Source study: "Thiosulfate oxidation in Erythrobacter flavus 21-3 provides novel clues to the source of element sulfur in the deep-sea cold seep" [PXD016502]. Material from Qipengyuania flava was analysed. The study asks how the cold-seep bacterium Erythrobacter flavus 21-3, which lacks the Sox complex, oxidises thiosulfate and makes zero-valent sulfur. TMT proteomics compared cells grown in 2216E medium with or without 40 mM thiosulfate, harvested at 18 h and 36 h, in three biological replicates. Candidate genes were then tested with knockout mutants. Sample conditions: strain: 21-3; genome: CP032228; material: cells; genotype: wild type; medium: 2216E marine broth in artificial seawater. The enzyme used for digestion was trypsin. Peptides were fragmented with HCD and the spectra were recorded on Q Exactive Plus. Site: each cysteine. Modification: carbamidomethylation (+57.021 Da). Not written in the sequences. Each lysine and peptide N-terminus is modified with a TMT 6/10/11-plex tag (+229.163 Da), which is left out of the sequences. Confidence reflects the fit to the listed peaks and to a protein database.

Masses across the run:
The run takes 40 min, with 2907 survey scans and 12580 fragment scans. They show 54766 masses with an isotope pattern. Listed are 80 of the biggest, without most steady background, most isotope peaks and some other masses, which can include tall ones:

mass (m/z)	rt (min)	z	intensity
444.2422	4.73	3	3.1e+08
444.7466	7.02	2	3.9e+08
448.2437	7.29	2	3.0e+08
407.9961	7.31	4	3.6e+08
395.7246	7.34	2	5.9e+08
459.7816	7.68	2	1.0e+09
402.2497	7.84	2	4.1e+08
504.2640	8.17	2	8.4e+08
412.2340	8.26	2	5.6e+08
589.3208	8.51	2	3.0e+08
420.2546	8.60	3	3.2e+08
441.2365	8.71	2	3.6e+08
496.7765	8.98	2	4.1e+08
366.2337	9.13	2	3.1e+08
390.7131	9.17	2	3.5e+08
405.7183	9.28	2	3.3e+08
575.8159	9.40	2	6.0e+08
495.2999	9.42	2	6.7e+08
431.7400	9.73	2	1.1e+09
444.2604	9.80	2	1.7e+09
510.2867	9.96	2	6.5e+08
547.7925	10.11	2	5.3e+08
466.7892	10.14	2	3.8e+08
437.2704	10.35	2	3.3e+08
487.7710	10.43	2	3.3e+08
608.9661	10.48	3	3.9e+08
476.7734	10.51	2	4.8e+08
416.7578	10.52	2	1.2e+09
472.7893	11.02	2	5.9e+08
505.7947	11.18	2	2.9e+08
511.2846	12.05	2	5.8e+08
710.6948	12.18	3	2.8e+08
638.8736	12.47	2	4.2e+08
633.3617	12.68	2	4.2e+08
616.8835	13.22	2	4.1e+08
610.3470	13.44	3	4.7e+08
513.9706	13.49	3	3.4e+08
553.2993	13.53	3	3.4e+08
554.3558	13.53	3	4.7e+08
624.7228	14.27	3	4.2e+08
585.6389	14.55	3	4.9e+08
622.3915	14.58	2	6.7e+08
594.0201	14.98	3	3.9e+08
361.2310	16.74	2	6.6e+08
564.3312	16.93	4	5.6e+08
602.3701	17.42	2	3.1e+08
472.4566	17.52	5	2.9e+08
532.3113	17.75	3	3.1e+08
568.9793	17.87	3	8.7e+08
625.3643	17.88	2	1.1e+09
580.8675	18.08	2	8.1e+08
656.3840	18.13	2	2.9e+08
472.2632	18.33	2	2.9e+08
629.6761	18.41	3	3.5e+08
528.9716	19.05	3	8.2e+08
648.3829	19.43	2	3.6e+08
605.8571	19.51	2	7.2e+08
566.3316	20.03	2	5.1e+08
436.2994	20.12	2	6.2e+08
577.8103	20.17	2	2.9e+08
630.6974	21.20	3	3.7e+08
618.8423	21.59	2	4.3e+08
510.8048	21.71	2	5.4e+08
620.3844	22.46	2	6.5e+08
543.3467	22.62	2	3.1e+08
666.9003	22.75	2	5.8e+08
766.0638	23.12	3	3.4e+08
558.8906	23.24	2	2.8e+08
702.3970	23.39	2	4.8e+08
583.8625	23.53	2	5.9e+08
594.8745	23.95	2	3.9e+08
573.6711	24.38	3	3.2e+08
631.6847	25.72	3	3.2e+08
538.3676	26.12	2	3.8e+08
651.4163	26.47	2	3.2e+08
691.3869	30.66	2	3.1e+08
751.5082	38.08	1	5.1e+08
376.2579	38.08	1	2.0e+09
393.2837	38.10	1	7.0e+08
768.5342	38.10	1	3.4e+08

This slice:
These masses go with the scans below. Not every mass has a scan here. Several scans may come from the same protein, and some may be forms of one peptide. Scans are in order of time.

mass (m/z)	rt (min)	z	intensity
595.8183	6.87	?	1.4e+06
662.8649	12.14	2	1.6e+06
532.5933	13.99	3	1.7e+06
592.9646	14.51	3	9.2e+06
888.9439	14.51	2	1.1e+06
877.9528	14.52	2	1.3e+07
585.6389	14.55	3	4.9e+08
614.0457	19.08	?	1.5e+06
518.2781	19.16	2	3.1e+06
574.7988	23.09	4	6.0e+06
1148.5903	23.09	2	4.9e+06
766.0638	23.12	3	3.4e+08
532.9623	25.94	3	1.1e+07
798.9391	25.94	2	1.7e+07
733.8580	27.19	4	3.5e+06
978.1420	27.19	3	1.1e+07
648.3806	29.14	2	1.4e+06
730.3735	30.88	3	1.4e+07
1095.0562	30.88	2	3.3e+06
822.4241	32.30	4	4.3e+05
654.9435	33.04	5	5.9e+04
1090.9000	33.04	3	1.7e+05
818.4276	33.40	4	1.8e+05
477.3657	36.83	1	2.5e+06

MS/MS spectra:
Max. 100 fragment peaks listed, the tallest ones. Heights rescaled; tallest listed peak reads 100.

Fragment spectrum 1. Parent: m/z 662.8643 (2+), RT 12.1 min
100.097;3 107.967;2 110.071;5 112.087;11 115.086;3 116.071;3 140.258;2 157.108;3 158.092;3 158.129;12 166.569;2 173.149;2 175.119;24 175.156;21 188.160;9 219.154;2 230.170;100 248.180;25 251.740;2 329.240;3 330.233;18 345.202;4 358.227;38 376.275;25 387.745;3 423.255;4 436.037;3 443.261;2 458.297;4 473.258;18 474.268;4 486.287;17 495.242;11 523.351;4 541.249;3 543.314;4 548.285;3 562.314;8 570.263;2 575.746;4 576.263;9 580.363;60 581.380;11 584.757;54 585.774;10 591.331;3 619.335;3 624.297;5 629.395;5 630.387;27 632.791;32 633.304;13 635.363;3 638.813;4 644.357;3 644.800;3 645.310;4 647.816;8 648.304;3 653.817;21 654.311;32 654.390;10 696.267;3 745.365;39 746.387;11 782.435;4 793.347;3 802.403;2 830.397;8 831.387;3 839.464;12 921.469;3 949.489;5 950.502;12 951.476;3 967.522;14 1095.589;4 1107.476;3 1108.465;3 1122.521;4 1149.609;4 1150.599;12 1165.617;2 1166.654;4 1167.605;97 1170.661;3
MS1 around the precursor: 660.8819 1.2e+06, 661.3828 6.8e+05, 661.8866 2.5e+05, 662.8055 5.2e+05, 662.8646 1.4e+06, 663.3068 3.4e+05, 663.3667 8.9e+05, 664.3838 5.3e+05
Fragment ions: 230.170 -> cleaved tag, 330.233 -> a1, 358.227 -> b1, 376.275 -> y1, 458.297 -> a2, 486.287 -> b2, 523.351 -> y2, 543.314 -> b3, 580.363 -> y3, 745.365 -> b5, 782.435 -> y5, 802.403 -> b6, 949.489 -> y7-H2O, 967.522 -> y7
Rank 1: QQGSDGFK
Chance of being right: 98%

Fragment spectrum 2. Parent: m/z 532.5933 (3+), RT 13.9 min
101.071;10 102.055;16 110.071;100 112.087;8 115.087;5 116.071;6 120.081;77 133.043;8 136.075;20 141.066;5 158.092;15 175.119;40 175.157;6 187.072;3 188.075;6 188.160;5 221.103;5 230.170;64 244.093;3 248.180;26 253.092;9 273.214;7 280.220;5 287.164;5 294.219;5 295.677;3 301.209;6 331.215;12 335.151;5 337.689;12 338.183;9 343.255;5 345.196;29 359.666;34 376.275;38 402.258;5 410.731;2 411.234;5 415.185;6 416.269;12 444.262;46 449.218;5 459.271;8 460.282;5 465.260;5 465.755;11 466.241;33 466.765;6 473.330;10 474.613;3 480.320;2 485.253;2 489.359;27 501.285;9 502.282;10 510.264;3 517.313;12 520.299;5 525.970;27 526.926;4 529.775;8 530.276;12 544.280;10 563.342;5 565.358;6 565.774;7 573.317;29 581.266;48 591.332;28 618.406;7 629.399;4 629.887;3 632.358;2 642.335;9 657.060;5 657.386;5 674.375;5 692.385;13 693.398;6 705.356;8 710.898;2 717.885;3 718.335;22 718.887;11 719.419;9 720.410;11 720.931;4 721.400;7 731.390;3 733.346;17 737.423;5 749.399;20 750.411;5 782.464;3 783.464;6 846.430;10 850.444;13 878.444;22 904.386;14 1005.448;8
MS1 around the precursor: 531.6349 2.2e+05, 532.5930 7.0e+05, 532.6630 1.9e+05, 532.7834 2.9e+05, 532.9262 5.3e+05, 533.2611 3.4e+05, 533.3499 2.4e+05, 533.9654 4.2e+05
Fragment ions: 101.071 -> immonium Q, 102.055 -> immonium E, 110.071 -> immonium H, 112.087 -> immonium R-NH3, 120.081 -> immonium F, 136.075 -> immonium Y, 158.092 -> y1-NH3, 175.119 -> y1, 187.072 -> internal-GE, 230.170 -> cleaved tag, 244.093 -> internal-DQ, 253.092 -> internal-HD, 338.183 -> y2, 345.196 -> b1, 359.666 -> y5++, 415.185 -> y6-H2O++, 416.269 -> a2, 444.262 -> b2, 449.218 -> y3-NH3, 466.241 -> y3, 526.926 -> precursor-NH3+++, 563.342 -> a3, 565.774 -> b8++, 573.317 -> b3-H2O, 581.266 -> y4, 591.332 -> b3, 674.375 -> b4-H2O, 692.385 -> b4, 718.335 -> y5, 731.390 -> b5-H2O, 749.399 -> b5, 850.444 -> a6, 878.444 -> b6, 904.386 -> y7, 1005.448 -> y8
Rank 1: DVFTGEHDQYR
Chance of being right: 99%

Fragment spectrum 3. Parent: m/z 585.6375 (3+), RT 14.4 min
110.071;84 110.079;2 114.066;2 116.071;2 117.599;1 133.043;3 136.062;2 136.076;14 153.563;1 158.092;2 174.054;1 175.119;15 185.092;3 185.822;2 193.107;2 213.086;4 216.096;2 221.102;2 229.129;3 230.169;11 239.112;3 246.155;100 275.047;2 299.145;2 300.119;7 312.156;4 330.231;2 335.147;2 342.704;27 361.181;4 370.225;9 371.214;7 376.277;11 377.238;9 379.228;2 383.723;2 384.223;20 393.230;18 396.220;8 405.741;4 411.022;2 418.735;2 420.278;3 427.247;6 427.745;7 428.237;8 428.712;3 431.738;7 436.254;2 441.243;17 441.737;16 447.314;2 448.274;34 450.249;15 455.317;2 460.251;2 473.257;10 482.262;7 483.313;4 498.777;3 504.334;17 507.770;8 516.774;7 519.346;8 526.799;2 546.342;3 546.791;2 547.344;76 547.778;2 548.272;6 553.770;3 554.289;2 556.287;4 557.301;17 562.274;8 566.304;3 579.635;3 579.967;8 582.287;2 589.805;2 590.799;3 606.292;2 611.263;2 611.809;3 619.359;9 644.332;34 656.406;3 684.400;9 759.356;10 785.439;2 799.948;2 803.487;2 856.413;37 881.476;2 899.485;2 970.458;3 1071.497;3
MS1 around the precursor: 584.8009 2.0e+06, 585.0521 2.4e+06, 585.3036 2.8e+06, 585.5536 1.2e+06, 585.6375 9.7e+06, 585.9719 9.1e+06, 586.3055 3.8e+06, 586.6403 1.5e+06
Fragment ions: 110.071 -> immonium H, 158.092 -> y1-NH3, 175.119 -> y1, 185.092 -> internal-SP, 213.086 -> internal-PD, 216.096 -> internal-TN, 221.102 -> internal-HT-H2O, 229.129 -> y2-NH3, 230.169 -> cleaved tag, 239.112 -> internal-HT, 246.155 -> y2, 300.119 -> internal-PDS, 312.156 -> internal-PVD, 342.704 -> b4++, 361.181 -> y3, 377.238 -> b1, 384.223 -> b5-H2O++, 393.230 -> b5++, 420.278 -> a2, 428.712 -> y8++, 441.243 -> b6-H2O++, 441.737 -> b6-NH3++, 448.274 -> b2, 450.249 -> b6++, 460.251 -> y4, 498.777 -> b7++, 519.346 -> a3, 547.344 -> b3, 547.778 -> b8-NH3++, 556.287 -> b8++, 557.301 -> y5, 579.635 -> precursor-H2O+++, 579.967 -> precursor-NH3+++, 590.799 -> b9-H2O++, 611.263 -> internal-PDSPVD, 644.332 -> y6, 656.406 -> a4, 684.400 -> b4, 759.356 -> y7, 785.439 -> b5, 856.413 -> y8, 881.476 -> b6-H2O, 899.485 -> b6, 970.458 -> y9, 1071.497 -> y10
Rank 1: FAVHTNPDSPVDAR
Chance of being right: 99%

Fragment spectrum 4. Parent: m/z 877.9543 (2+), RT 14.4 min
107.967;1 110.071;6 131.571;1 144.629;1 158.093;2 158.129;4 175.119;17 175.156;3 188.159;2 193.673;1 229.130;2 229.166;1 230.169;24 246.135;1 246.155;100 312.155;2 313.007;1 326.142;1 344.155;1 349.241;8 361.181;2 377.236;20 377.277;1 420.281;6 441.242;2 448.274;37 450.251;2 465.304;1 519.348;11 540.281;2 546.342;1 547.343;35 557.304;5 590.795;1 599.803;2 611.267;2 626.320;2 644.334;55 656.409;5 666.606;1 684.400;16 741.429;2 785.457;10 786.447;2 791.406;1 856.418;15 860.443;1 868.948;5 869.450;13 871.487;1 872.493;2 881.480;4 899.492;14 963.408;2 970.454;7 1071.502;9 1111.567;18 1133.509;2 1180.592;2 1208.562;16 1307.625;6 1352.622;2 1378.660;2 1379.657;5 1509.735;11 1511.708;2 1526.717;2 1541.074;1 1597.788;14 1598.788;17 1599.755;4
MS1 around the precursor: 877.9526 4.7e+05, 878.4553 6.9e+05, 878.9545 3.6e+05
The same neutral mass as scan 3, at another charge and at about the same time. The peaks in common include that scan's y1, y2, y3, y5, y6, y8, y9 and y10.
Fragment ions: 110.071 -> immonium H, 158.093 -> y1-NH3, 175.119 -> y1, 229.130 -> y2-NH3, 230.169 -> cleaved tag, 246.155 -> y2, 312.155 -> internal-PVD, 344.155 -> y3-NH3, 349.241 -> a1, 361.181 -> y3, 377.236 -> b1, 420.281 -> a2, 448.274 -> b2, 519.348 -> a3, 540.281 -> y5-NH3, 547.343 -> b3, 557.304 -> y5, 590.795 -> b9-H2O++, 599.803 -> b9++, 611.267 -> internal-PDSPVD, 626.320 -> y6-H2O, 644.334 -> y6, 656.409 -> a4, 684.400 -> b4, 856.418 -> y8, 868.948 -> precursor-H2O++, 881.480 -> b6-H2O, 899.492 -> b6, 970.454 -> y9, 1071.502 -> y10, 1111.567 -> b8, 1180.592 -> b9-H2O, 1208.562 -> y11, 1307.625 -> y12, 1378.660 -> y13, 1509.735 -> b12
Rank 1: FAVHTNPDSPVDAR
Chance of being right: 99%

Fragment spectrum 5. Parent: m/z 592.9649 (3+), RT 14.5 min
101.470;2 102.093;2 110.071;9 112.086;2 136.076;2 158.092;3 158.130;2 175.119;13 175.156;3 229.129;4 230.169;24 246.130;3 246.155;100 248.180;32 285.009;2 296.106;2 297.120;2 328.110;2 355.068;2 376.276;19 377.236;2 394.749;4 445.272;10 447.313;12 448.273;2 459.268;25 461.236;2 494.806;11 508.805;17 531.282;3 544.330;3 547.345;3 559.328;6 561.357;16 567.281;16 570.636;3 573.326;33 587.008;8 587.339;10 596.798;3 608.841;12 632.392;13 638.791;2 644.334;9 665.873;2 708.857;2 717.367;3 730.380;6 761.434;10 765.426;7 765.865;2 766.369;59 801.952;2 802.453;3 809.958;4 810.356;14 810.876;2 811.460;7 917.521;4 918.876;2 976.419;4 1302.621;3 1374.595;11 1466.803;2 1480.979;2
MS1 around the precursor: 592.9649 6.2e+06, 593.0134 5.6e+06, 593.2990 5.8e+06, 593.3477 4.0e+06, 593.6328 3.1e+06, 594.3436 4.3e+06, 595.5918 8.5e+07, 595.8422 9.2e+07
Relative to scan 4, the neutral mass is about 21.98 Da heavier. The peaks in common include scan 4's b1, b2, b3, y1, y2 and y6.
Fragment ions: 110.071 -> immonium H, 112.086 -> immonium R-NH3, 158.092 -> y1-NH3, 175.119 -> y1, 229.129 -> y2-NH3, 230.169 -> cleaved tag, 246.155 -> y2, 377.236 -> b1, 448.273 -> b2, 547.345 -> b3, 567.281 -> b8++, 644.334 -> y6, 708.857 -> b11++, 766.369 -> b12++
Rank 1: FAVHTNPDSPVDAR, carrying a sodium ion in place of a proton (+21.982 Da) at an undetermined site
Chance of being right: 90%

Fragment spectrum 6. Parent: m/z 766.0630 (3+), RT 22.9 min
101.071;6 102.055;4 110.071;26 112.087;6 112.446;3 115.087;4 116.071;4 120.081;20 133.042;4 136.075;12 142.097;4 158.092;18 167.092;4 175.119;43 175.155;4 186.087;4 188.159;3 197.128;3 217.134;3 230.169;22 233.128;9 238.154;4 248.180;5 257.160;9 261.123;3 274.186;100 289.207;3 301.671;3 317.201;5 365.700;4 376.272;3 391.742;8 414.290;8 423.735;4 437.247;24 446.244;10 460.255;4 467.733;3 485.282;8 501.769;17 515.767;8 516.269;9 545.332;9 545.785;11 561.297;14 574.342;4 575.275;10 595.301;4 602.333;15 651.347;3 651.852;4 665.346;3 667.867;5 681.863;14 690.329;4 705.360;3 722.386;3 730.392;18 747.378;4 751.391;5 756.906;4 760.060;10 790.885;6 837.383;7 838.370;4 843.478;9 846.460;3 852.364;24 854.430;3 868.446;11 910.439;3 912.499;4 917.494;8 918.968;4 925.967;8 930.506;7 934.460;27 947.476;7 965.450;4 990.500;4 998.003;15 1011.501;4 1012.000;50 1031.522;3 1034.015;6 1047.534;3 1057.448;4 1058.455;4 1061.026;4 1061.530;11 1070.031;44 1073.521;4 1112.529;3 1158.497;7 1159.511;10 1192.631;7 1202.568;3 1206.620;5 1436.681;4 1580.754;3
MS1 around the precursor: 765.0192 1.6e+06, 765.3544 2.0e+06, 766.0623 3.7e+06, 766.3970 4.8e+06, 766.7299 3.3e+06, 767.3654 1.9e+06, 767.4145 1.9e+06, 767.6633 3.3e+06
Fragment ions: 101.071 -> immonium Q, 102.055 -> immonium E, 112.087 -> immonium R-NH3, 120.081 -> immonium F, 158.092 -> y1-NH3, 175.119 -> y1, 230.169 -> cleaved tag, 257.160 -> y2-NH3, 274.186 -> y2, 289.207 -> a1, 317.201 -> b1, 446.244 -> b2, 460.255 -> y4, 467.733 -> y8++, 545.785 -> y9++, 561.297 -> y5, 574.342 -> a4, 602.333 -> b4, 681.863 -> b10++, 730.392 -> b5, 760.060 -> precursor-H2O+++, 843.478 -> b6, 868.446 -> b13++, 912.499 -> b7-H2O, 918.968 -> b14++, 925.967 -> y16++, 930.506 -> b7, 934.460 -> y8, 947.476 -> b15++, 990.500 -> y17++, 1012.000 -> b16++, 1061.530 -> b17++, 1202.568 -> y10-NH3, 1206.620 -> b9, 1436.681 -> y12-NH3
Rank 1: SEGVQLSFERPFETGEVR
Chance of being right: 99%

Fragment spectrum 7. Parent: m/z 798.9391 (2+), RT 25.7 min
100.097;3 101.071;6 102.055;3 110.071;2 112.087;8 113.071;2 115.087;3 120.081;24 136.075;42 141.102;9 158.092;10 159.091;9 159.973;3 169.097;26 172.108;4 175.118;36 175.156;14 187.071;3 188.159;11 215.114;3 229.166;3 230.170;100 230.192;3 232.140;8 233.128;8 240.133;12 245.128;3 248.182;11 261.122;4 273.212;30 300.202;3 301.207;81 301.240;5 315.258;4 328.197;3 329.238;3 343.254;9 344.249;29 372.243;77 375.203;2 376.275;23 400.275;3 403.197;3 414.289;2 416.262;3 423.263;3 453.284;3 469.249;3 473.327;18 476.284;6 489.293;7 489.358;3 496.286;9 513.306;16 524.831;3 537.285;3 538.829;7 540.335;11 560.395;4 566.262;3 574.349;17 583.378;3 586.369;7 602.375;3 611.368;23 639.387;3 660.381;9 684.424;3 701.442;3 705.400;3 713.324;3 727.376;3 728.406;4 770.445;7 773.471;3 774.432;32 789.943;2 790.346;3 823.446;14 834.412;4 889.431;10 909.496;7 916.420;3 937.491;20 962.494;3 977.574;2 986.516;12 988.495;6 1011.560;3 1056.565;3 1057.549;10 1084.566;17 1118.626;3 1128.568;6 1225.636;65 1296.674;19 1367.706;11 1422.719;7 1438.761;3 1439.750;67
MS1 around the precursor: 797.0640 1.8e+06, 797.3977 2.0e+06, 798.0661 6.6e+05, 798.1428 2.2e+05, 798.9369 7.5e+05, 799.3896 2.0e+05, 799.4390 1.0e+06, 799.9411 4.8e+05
Fragment ions: 112.087 -> immonium R-NH3, 120.081 -> immonium F, 136.075 -> immonium Y, 141.102 -> internal-AP-CO, 158.092 -> y1-NH3, 169.097 -> internal-AP, 175.118 -> y1, 215.114 -> y2-NH3, 230.170 -> cleaved tag, 232.140 -> y2, 240.133 -> internal-APA, 245.128 -> internal-FP, 273.212 -> a1, 301.207 -> b1, 328.197 -> y3-NH3, 344.249 -> a2, 372.243 -> b2, 403.197 -> internal-PAAY, 416.262 -> y4, 496.286 -> y5-NH3, 540.335 -> b4, 566.262 -> internal-PAAYY, 583.378 -> a5, 611.368 -> b5, 660.381 -> y6, 713.324 -> internal-PAAYYF, 774.432 -> b6, 789.943 -> precursor-H2O++, 823.446 -> y7, 909.496 -> a7, 937.491 -> b7, 986.516 -> y8, 1056.565 -> a8, 1057.549 -> y9, 1084.566 -> b8, 1128.568 -> y10, 1225.636 -> y11, 1296.674 -> y12
Rank 1: AAPAAYYFPAIGR
Chance of being right: 99%

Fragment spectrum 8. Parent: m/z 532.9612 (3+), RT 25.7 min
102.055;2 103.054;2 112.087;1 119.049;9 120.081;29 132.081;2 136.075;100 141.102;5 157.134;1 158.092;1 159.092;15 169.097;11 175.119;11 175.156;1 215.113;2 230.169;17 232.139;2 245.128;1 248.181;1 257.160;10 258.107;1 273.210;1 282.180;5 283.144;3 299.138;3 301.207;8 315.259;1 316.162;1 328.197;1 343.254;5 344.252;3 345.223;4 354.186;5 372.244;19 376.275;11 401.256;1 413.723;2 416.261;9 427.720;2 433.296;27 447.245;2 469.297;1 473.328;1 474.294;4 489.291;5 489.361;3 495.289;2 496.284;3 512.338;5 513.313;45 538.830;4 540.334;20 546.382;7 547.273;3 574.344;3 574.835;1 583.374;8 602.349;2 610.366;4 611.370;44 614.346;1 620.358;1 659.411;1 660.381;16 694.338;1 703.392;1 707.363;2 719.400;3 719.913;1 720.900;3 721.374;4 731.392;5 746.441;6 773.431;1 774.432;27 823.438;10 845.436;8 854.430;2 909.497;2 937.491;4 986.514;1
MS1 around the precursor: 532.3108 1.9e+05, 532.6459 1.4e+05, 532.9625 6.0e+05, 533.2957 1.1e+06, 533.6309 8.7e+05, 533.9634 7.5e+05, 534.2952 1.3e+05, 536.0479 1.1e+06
Same neutral mass as scan 7, at another charge and at about the same time. Recurring here: that scan's b6, b7, y1, y2, y4, y6, y7 and y8.
Fragment ions: 112.087 -> immonium R-NH3, 120.081 -> immonium F, 136.075 -> immonium Y, 141.102 -> internal-AP-CO, 158.092 -> y1-NH3, 169.097 -> internal-AP, 175.119 -> y1, 215.113 -> y2-NH3, 230.169 -> cleaved tag, 232.139 -> y2, 245.128 -> internal-FP, 257.160 -> y5++, 273.210 -> a1, 282.180 -> internal-PAI, 301.207 -> b1, 328.197 -> y3-NH3, 344.252 -> a2, 345.223 -> y3, 372.244 -> b2, 416.261 -> y4, 469.297 -> b3, 496.284 -> y5-NH3, 512.338 -> a4, 513.313 -> y5, 540.334 -> b4, 583.374 -> a5, 611.370 -> b5, 660.381 -> y6, 746.441 -> a6, 774.432 -> b6, 823.438 -> y7, 909.497 -> a7, 937.491 -> b7, 986.514 -> y8
Rank 1: AAPAAYYFPAIGR
Chance of being right: 99%

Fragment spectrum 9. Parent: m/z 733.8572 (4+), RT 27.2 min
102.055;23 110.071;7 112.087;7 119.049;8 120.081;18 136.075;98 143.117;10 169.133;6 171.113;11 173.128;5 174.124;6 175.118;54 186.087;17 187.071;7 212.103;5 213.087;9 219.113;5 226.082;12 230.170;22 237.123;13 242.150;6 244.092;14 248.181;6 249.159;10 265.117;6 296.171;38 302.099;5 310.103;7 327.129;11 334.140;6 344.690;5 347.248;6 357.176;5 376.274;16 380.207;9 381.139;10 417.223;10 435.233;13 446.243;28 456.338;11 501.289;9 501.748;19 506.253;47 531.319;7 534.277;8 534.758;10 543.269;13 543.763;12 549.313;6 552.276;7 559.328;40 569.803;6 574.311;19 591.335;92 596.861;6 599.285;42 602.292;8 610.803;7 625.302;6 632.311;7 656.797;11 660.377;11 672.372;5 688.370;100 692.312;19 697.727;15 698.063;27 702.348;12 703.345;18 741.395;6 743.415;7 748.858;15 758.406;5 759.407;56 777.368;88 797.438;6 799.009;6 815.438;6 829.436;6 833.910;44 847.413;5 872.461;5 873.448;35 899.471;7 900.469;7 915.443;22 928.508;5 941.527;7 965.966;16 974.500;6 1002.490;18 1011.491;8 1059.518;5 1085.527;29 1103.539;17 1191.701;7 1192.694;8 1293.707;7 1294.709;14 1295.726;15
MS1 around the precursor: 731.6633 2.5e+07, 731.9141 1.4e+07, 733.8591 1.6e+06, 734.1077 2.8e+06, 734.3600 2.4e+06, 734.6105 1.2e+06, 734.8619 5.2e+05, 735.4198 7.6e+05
Fragment ions: 102.055 -> immonium E, 112.087 -> immonium R-NH3, 120.081 -> immonium F, 136.075 -> immonium Y, 143.117 -> internal-LG-CO, 171.113 -> internal-LG, 175.118 -> y1, 186.087 -> internal-AN, 187.071 -> internal-AD, 213.087 -> internal-DP, 219.113 -> internal-FA, 226.082 -> internal-NE-H2O, 230.170 -> cleaved tag, 237.123 -> internal-TY-CO, 242.150 -> internal-GLA, 244.092 -> internal-NE, 265.117 -> internal-TY, 296.171 -> y4++, 302.099 -> internal-DAD, 334.140 -> internal-ADF, 357.176 -> internal-GLAD, 417.223 -> internal-PYR, 446.243 -> b2, 506.253 -> y8++, 559.328 -> b3, 574.311 -> y4-NH3, 591.335 -> y4, 599.285 -> y10++, 656.797 -> y11++, 660.377 -> a4, 688.370 -> b4, 692.312 -> y12++, 741.395 -> b5-H2O, 748.858 -> y13++, 759.407 -> b5, 777.368 -> y14++, 833.910 -> y15++, 873.448 -> b6, 915.443 -> y16++, 965.966 -> y17++, 974.500 -> a7, 1002.490 -> b7, 1011.491 -> y8, 1085.527 -> b8-H2O, 1103.539 -> b8
Rank 1: SELEANETYLGLADADFASDPYRR
Chance of being right: 99%

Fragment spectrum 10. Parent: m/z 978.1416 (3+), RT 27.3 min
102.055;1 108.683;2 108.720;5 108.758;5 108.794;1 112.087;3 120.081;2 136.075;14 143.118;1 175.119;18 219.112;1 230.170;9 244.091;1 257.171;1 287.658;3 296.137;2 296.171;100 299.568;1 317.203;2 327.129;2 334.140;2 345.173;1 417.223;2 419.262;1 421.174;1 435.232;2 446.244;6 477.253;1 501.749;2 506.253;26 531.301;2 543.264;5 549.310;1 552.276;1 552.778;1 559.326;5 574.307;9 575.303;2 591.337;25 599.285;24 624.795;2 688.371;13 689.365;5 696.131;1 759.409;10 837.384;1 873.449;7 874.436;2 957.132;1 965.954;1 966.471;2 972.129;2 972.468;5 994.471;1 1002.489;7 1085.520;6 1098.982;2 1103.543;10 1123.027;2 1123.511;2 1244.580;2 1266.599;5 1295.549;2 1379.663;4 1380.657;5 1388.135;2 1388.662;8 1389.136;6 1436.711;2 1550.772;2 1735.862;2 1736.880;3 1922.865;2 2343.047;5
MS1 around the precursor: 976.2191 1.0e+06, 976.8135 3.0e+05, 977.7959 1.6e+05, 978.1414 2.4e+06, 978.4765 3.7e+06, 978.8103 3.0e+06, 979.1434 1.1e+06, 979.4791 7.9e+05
Same neutral mass as scan 9, in a different charge state and at about the same time. The peaks in common include scan 9's b7, b8, y1, y4, y4++, y8++, y10++ and y17++.
Fragment ions: 102.055 -> immonium E, 112.087 -> immonium R-NH3, 120.081 -> immonium F, 136.075 -> immonium Y, 175.119 -> y1, 219.112 -> internal-FA, 230.170 -> cleaved tag, 244.091 -> internal-NE, 287.658 -> y4-NH3++, 296.171 -> y4++, 317.203 -> b1, 334.140 -> internal-ADF, 345.173 -> y5-NH3++, 417.223 -> internal-PYR, 421.174 -> internal-DFAS, 446.244 -> b2, 477.253 -> y3-NH3, 506.253 -> y8++, 559.326 -> b3, 574.307 -> y4-NH3, 591.337 -> y4, 599.285 -> y10++, 688.371 -> b4, 759.409 -> b5, 873.449 -> b6, 965.954 -> y17++, 972.129 -> precursor-H2O+++, 972.468 -> precursor-NH3+++, 994.471 -> y8-NH3, 1002.489 -> b7, 1085.520 -> b8-H2O, 1103.543 -> b8, 1123.027 -> y20++, 1266.599 -> b9, 1295.549 -> y11-NH3, 1436.711 -> b11, 1735.862 -> b14, 1736.880 -> b14 M+1
Rank 1: SELEANETYLGLADADFASDPYRR
Chance of being right: 99%

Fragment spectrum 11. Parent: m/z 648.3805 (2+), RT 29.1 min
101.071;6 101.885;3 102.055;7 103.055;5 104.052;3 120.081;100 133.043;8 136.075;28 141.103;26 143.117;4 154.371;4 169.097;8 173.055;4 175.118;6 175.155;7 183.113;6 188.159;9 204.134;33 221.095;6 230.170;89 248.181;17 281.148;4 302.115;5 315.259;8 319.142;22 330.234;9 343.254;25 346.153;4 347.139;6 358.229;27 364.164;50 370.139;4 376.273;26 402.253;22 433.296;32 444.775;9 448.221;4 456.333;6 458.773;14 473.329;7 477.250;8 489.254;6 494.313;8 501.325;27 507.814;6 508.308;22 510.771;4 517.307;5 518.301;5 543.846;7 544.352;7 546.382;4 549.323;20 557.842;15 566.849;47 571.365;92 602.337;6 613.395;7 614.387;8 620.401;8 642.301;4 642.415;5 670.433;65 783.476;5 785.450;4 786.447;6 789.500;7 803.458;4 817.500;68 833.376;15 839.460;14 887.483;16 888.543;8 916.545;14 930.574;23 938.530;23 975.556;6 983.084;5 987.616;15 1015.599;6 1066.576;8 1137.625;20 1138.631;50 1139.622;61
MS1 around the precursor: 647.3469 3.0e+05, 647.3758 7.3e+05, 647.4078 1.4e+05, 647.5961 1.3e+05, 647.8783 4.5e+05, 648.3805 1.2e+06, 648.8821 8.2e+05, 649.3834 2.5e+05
Fragment ions: no ion series assigned
Rank 1: no peptide assigned

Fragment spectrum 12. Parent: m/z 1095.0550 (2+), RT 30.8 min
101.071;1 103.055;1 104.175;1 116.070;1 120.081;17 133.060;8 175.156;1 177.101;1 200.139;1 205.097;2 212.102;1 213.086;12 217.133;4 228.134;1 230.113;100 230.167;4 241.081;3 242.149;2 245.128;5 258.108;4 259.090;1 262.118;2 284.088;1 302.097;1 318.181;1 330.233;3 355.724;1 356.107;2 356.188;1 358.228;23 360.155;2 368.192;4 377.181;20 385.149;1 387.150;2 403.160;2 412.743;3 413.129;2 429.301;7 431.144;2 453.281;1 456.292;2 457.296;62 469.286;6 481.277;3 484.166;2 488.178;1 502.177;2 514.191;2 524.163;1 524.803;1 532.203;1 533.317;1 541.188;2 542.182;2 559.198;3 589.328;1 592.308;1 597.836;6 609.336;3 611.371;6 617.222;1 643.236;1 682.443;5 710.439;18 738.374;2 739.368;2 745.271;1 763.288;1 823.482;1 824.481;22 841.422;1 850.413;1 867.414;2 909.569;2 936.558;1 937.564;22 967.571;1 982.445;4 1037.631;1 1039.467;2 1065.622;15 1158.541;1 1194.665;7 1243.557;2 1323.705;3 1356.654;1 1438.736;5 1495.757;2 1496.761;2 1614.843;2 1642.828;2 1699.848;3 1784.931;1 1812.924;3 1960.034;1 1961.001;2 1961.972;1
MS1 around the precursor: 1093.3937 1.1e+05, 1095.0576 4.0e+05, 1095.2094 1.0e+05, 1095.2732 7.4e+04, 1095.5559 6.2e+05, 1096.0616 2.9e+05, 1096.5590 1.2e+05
Fragment ions: 101.071 -> immonium Q, 120.081 -> immonium F, 133.060 -> y1, 177.101 -> internal-GF-CO, 200.139 -> internal-NI-CO, 205.097 -> internal-GF, 212.102 -> y2-H2O, 213.086 -> y2-NH3, 217.133 -> internal-FP-CO, 228.134 -> internal-NI, 230.113 -> y2, 241.081 -> internal-EE-H2O, 242.149 -> internal-IQ, 245.128 -> internal-FP, 258.108 -> internal-QE, 259.090 -> internal-EE, 262.118 -> internal-GFG, 284.088 -> internal-EDG-H2O, 302.097 -> internal-EDG, 318.181 -> internal-FGL, 330.233 -> a1, 358.228 -> b1, 360.155 -> y3-NH3, 368.192 -> internal-PGVN, 377.181 -> y3, 387.150 -> internal-QEE, 429.301 -> a2, 457.296 -> b2, 481.277 -> internal-PGVNI, 502.177 -> internal-QEED, 609.336 -> internal-PGVNIQ, 611.371 -> b4, 682.443 -> a5, 710.439 -> b5, 824.481 -> b6, 909.569 -> a7, 937.564 -> b7, 1037.631 -> a8, 1065.622 -> b8, 1194.665 -> b9, 1323.705 -> b10, 1438.736 -> b11, 1495.757 -> b12, 1496.761 -> b12 M+1, 1642.828 -> b13, 1699.848 -> b14, 1784.931 -> a15, 1812.924 -> b15
Rank 1: QVPGVNIQEEDGFGLFPN
Chance of being right: 99%

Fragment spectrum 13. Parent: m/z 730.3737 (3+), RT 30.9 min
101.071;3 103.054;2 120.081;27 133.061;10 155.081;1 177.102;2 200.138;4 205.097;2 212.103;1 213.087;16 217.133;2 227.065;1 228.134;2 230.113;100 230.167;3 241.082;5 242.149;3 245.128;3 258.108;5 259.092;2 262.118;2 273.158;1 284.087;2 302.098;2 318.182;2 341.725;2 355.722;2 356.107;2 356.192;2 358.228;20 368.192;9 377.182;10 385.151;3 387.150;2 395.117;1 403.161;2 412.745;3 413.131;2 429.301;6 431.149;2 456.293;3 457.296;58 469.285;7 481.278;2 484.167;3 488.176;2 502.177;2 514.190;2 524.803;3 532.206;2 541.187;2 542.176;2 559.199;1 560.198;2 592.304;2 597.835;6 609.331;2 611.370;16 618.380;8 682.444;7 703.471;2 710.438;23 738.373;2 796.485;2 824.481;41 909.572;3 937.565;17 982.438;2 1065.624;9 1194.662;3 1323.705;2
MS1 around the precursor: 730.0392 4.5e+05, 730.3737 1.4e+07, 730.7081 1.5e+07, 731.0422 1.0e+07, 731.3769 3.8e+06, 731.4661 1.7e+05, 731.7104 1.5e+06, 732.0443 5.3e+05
Same neutral mass as scan 12, at another charge and at about the same time. Shared peaks include that scan's b6, b7, b8, b9, b10, y1, y2 and y3.
Fragment ions: 101.071 -> immonium Q, 120.081 -> immonium F, 133.061 -> y1, 155.081 -> internal-PG, 177.102 -> internal-GF-CO, 200.138 -> internal-NI-CO, 205.097 -> internal-GF, 212.103 -> y2-H2O, 213.087 -> y2-NH3, 217.133 -> internal-FP-CO, 228.134 -> internal-NI, 230.113 -> y2, 241.082 -> internal-EE-H2O, 242.149 -> internal-IQ, 245.128 -> internal-FP, 258.108 -> internal-QE, 259.092 -> internal-EE, 262.118 -> internal-GFG, 284.087 -> internal-EDG-H2O, 302.098 -> internal-EDG, 318.182 -> internal-FGL, 356.192 -> internal-NIQ, 358.228 -> b1, 368.192 -> internal-PGVN, 377.182 -> y3, 387.150 -> internal-QEE, 429.301 -> a2, 457.296 -> b2, 481.278 -> internal-PGVNI, 502.177 -> internal-QEED, 609.331 -> internal-PGVNIQ, 611.370 -> b4, 682.444 -> a5, 710.438 -> b5, 796.485 -> a6, 824.481 -> b6, 909.572 -> a7, 937.565 -> b7, 1065.624 -> b8, 1194.662 -> b9, 1323.705 -> b10
Rank 1: QVPGVNIQEEDGFGLFPN
Chance of being right: 99%

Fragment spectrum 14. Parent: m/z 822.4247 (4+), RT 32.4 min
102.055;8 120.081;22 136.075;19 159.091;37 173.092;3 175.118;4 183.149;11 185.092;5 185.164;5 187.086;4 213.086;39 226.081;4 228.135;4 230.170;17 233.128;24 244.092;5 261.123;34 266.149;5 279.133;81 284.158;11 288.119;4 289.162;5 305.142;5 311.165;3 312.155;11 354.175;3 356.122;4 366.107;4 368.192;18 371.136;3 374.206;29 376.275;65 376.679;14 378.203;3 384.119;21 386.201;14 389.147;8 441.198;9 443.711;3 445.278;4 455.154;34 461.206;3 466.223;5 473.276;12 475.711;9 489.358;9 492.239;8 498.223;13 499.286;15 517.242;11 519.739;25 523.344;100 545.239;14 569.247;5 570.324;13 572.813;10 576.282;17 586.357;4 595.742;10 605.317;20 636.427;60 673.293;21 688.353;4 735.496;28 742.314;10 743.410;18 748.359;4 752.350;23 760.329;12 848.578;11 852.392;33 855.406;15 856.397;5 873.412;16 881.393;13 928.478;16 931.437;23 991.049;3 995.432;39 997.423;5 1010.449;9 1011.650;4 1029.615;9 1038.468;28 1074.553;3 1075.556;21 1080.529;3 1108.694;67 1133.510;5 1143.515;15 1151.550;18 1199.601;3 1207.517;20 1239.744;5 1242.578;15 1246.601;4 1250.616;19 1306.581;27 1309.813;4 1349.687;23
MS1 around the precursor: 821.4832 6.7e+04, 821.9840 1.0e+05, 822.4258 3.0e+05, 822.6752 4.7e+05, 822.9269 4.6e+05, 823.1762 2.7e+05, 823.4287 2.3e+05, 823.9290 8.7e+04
Fragment ions: 102.055 -> immonium E, 120.081 -> immonium F, 136.075 -> immonium Y, 230.170 -> cleaved tag, 312.155 -> internal-PDV, 374.206 -> internal-IPY, 376.275 -> y1, 389.147 -> internal-PGSM[Oxidation], 473.276 -> internal-PYLV, 523.344 -> y2, 545.239 -> internal-PGSM[Oxidation]GV, 586.357 -> internal-PYLVL, 636.427 -> y3, 735.496 -> y4, 752.350 -> b4, 848.578 -> y5, 881.393 -> b5, 991.049 -> y16++, 995.432 -> b6, 1011.650 -> y6, 1108.694 -> y7, 1207.517 -> b8, 1306.581 -> b9
Rank 1: M[Dioxidation]DIMENPDVPGSM[Oxidation]GVQSIPYLVLFK
Chance of being right: 50%
Close rivals: MDIM[Dioxidation]ENPDVPGSM[Oxidation]GVQSIPYLVLFK (30%); MDIM[Dioxidation]ENPDVP[Oxidation]GSMGVQSIPYLVLFK (10%)

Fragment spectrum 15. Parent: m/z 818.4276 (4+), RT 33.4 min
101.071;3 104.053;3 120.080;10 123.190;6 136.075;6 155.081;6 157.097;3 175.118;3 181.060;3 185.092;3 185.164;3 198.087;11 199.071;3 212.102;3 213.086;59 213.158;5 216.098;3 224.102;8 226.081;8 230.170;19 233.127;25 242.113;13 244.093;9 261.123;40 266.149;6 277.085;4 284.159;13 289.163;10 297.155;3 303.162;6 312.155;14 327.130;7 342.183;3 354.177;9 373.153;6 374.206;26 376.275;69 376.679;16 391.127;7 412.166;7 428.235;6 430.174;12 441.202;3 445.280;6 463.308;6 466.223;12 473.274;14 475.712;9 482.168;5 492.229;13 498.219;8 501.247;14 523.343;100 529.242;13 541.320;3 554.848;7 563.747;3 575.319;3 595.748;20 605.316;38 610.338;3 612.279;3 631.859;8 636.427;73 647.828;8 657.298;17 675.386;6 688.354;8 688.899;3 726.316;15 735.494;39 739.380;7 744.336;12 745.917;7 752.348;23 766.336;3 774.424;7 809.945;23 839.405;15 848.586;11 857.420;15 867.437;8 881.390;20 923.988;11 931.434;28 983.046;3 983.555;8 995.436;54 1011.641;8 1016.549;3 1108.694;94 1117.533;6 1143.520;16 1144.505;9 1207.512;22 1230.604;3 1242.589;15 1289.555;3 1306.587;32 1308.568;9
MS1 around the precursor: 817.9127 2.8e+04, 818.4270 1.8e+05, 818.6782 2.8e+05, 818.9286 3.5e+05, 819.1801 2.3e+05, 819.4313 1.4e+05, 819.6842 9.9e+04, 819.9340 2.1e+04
Fragment ions: 101.071 -> immonium Q, 104.053 -> immonium M, 120.080 -> immonium F, 136.075 -> immonium Y, 155.081 -> internal-PG, 157.097 -> internal-GV, 185.092 -> internal-PD-CO, 185.164 -> internal-LV-CO, 198.087 -> internal-QS-H2O, 212.102 -> internal-NP, 213.086 -> internal-PD, 213.158 -> internal-LV, 216.098 -> internal-QS, 224.102 -> internal-PGS-H2O, 226.081 -> internal-EN-H2O, 230.170 -> cleaved tag, 233.127 -> internal-PY-CO, 242.113 -> internal-PGS, 244.093 -> internal-EN, 261.123 -> internal-PY, 277.085 -> internal-M[Oxidation]E, 312.155 -> internal-PDV, 327.130 -> internal-NPD, 373.153 -> internal-PGSM, 374.206 -> internal-IPY, 376.275 -> y1, 391.127 -> internal-M[Oxidation]EN, 428.235 -> b2-CH4SO, 430.174 -> internal-PGSMG, 473.274 -> internal-PYLV, 492.229 -> b2, 523.343 -> y2, 529.242 -> internal-PGSMGV, 541.320 -> b3-CH4SO, 554.848 -> y7++, 605.316 -> b3, 636.427 -> y3, 688.354 -> b4-CH4SO, 735.494 -> y4, 752.348 -> b4, 848.586 -> y5, 881.390 -> b5, 931.434 -> b6-CH4SO, 983.046 -> y16++, 995.436 -> b6, 1011.641 -> y6, 1108.694 -> y7, 1143.520 -> b8-CH4SO, 1207.512 -> b8, 1242.589 -> b9-CH4SO, 1289.555 -> b9-NH3, 1306.587 -> b9
Rank 1: M[Oxidation]DIM[Oxidation]ENPDVPGSMGVQSIPYLVLFK
Chance of being right: 99%

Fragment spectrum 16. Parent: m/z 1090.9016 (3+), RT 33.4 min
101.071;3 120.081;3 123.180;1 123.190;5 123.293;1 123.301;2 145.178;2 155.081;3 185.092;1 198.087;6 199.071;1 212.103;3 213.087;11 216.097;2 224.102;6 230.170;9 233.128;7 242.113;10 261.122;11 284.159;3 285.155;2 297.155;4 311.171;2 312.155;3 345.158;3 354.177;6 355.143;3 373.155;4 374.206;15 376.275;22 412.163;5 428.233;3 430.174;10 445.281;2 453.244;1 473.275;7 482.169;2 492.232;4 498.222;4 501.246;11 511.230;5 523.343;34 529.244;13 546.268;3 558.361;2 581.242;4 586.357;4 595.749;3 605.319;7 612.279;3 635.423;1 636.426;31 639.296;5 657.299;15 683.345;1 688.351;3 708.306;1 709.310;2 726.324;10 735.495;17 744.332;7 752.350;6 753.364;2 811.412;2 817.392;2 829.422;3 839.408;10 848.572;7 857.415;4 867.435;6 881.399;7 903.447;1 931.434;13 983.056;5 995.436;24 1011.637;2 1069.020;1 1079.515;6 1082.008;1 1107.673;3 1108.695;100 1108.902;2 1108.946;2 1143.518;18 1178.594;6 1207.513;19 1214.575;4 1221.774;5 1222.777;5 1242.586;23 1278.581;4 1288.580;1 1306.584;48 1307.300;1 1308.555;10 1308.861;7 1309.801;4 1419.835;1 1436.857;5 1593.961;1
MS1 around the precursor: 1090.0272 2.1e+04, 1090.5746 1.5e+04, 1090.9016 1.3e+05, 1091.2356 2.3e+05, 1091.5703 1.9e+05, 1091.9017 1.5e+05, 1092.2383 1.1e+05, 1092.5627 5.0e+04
The same neutral mass as scan 15, at another charge and at about the same time. Recurring here: scan 15's y1, y2, y3, y4, y5, y6, y7 and y16++.
Fragment ions: 101.071 -> immonium Q, 120.081 -> immonium F, 155.081 -> internal-PG, 185.092 -> internal-PD-CO, 198.087 -> internal-QS-H2O, 212.103 -> internal-NP, 213.087 -> internal-PD, 216.097 -> internal-QS, 224.102 -> internal-PGS-H2O, 230.170 -> cleaved tag, 233.128 -> internal-PY-CO, 242.113 -> internal-PGS, 261.122 -> internal-PY, 285.155 -> internal-GVQ, 312.155 -> internal-PDV, 373.155 -> internal-PGSM, 374.206 -> internal-IPY, 376.275 -> y1, 428.233 -> b2-CH4SO, 430.174 -> internal-PGSMG, 473.275 -> internal-PYLV, 492.232 -> b2, 523.343 -> y2, 529.244 -> internal-PGSMGV, 586.357 -> internal-PYLVL, 605.319 -> b3, 636.426 -> y3, 688.351 -> b4-CH4SO, 735.495 -> y4, 752.350 -> b4, 817.392 -> b5-CH4SO, 848.572 -> y5, 881.399 -> b5, 931.434 -> b6-CH4SO, 983.056 -> y16++, 995.436 -> b6, 1011.637 -> y6, 1108.695 -> y7, 1143.518 -> b8-CH4SO, 1207.513 -> b8, 1221.774 -> y8, 1222.777 -> y8 M+1, 1242.586 -> b9-CH4SO, 1278.581 -> a9, 1288.580 -> b9-H2O, 1306.584 -> b9, 1419.835 -> y10-NH3, 1436.857 -> y10
Rank 1: M[Oxidation]DIM[Oxidation]ENPDVPGSMGVQSIPYLVLFK
Chance of being right: 99%

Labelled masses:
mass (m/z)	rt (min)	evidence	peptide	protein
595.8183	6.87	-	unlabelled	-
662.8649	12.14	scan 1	QQGSDGFK	TonB-dependent receptor (A0A222EW14)
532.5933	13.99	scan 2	DVFTGEHDQYR	TonB-dependent receptor (A0A222EW14)
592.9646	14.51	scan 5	FAVHTNPDSPVDAR plus a sodium ion in place of a proton (+21.982 Da), site not determined	TonB-dependent receptor (A0A222EW14)
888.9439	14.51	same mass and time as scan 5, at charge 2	FAVHTNPDSPVDAR + a sodium ion in place of a proton (+21.982 Da) (site open)	TonB-dependent receptor (A0A222EW14)
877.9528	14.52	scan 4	FAVHTNPDSPVDAR	TonB-dependent receptor (A0A222EW14)
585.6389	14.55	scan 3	FAVHTNPDSPVDAR	TonB-dependent receptor (A0A222EW14)
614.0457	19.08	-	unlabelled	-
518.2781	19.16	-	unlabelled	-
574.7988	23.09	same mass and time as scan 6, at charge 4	SEGVQLSFERPFETGEVR	TonB-dependent receptor (A0A222EW14)
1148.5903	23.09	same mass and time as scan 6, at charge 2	SEGVQLSFERPFETGEVR	TonB-dependent receptor (A0A222EW14)
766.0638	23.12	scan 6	SEGVQLSFERPFETGEVR	TonB-dependent receptor (A0A222EW14)
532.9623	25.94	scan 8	AAPAAYYFPAIGR	TonB-dependent receptor (A0A222EW14)
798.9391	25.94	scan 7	AAPAAYYFPAIGR	TonB-dependent receptor (A0A222EW14)
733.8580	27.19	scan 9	SELEANETYLGLADADFASDPYRR	TonB-dependent receptor (A0A222EW14)
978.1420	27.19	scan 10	SELEANETYLGLADADFASDPYRR	TonB-dependent receptor (A0A222EW14)
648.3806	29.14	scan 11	unlabelled	-
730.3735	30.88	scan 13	QVPGVNIQEEDGFGLFPN	TonB-dependent receptor (A0A222EW14)
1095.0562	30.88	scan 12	QVPGVNIQEEDGFGLFPN	TonB-dependent receptor (A0A222EW14)
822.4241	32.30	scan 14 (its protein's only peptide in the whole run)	M[Dioxidation]DIMENPDVPGSM[Oxidation]GVQSIPYLVLFK (site uncertain)	trxA (rests on one peptide)
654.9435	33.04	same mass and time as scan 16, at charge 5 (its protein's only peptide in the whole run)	M[Oxidation]DIM[Oxidation]ENPDVPGSMGVQSIPYLVLFK	trxA (rests on one peptide)
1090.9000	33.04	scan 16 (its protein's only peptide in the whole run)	M[Oxidation]DIM[Oxidation]ENPDVPGSMGVQSIPYLVLFK	trxA (rests on one peptide)
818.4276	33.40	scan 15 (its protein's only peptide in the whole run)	M[Oxidation]DIM[Oxidation]ENPDVPGSMGVQSIPYLVLFK	trxA (rests on one peptide)
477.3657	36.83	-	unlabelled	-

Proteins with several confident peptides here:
- Scans 1, 2, 3, 4, 5, 6, 7, 8, 9, 10, 12 and 13: 7 peptides of TonB-dependent receptor (D0Y83_08845, A0A222EW14, Qipengyuania flava). These scans cover residues 79-96, 125-137, 208-215, 236-249, 257-280, 287-297 and 378-395 of its 744 residues.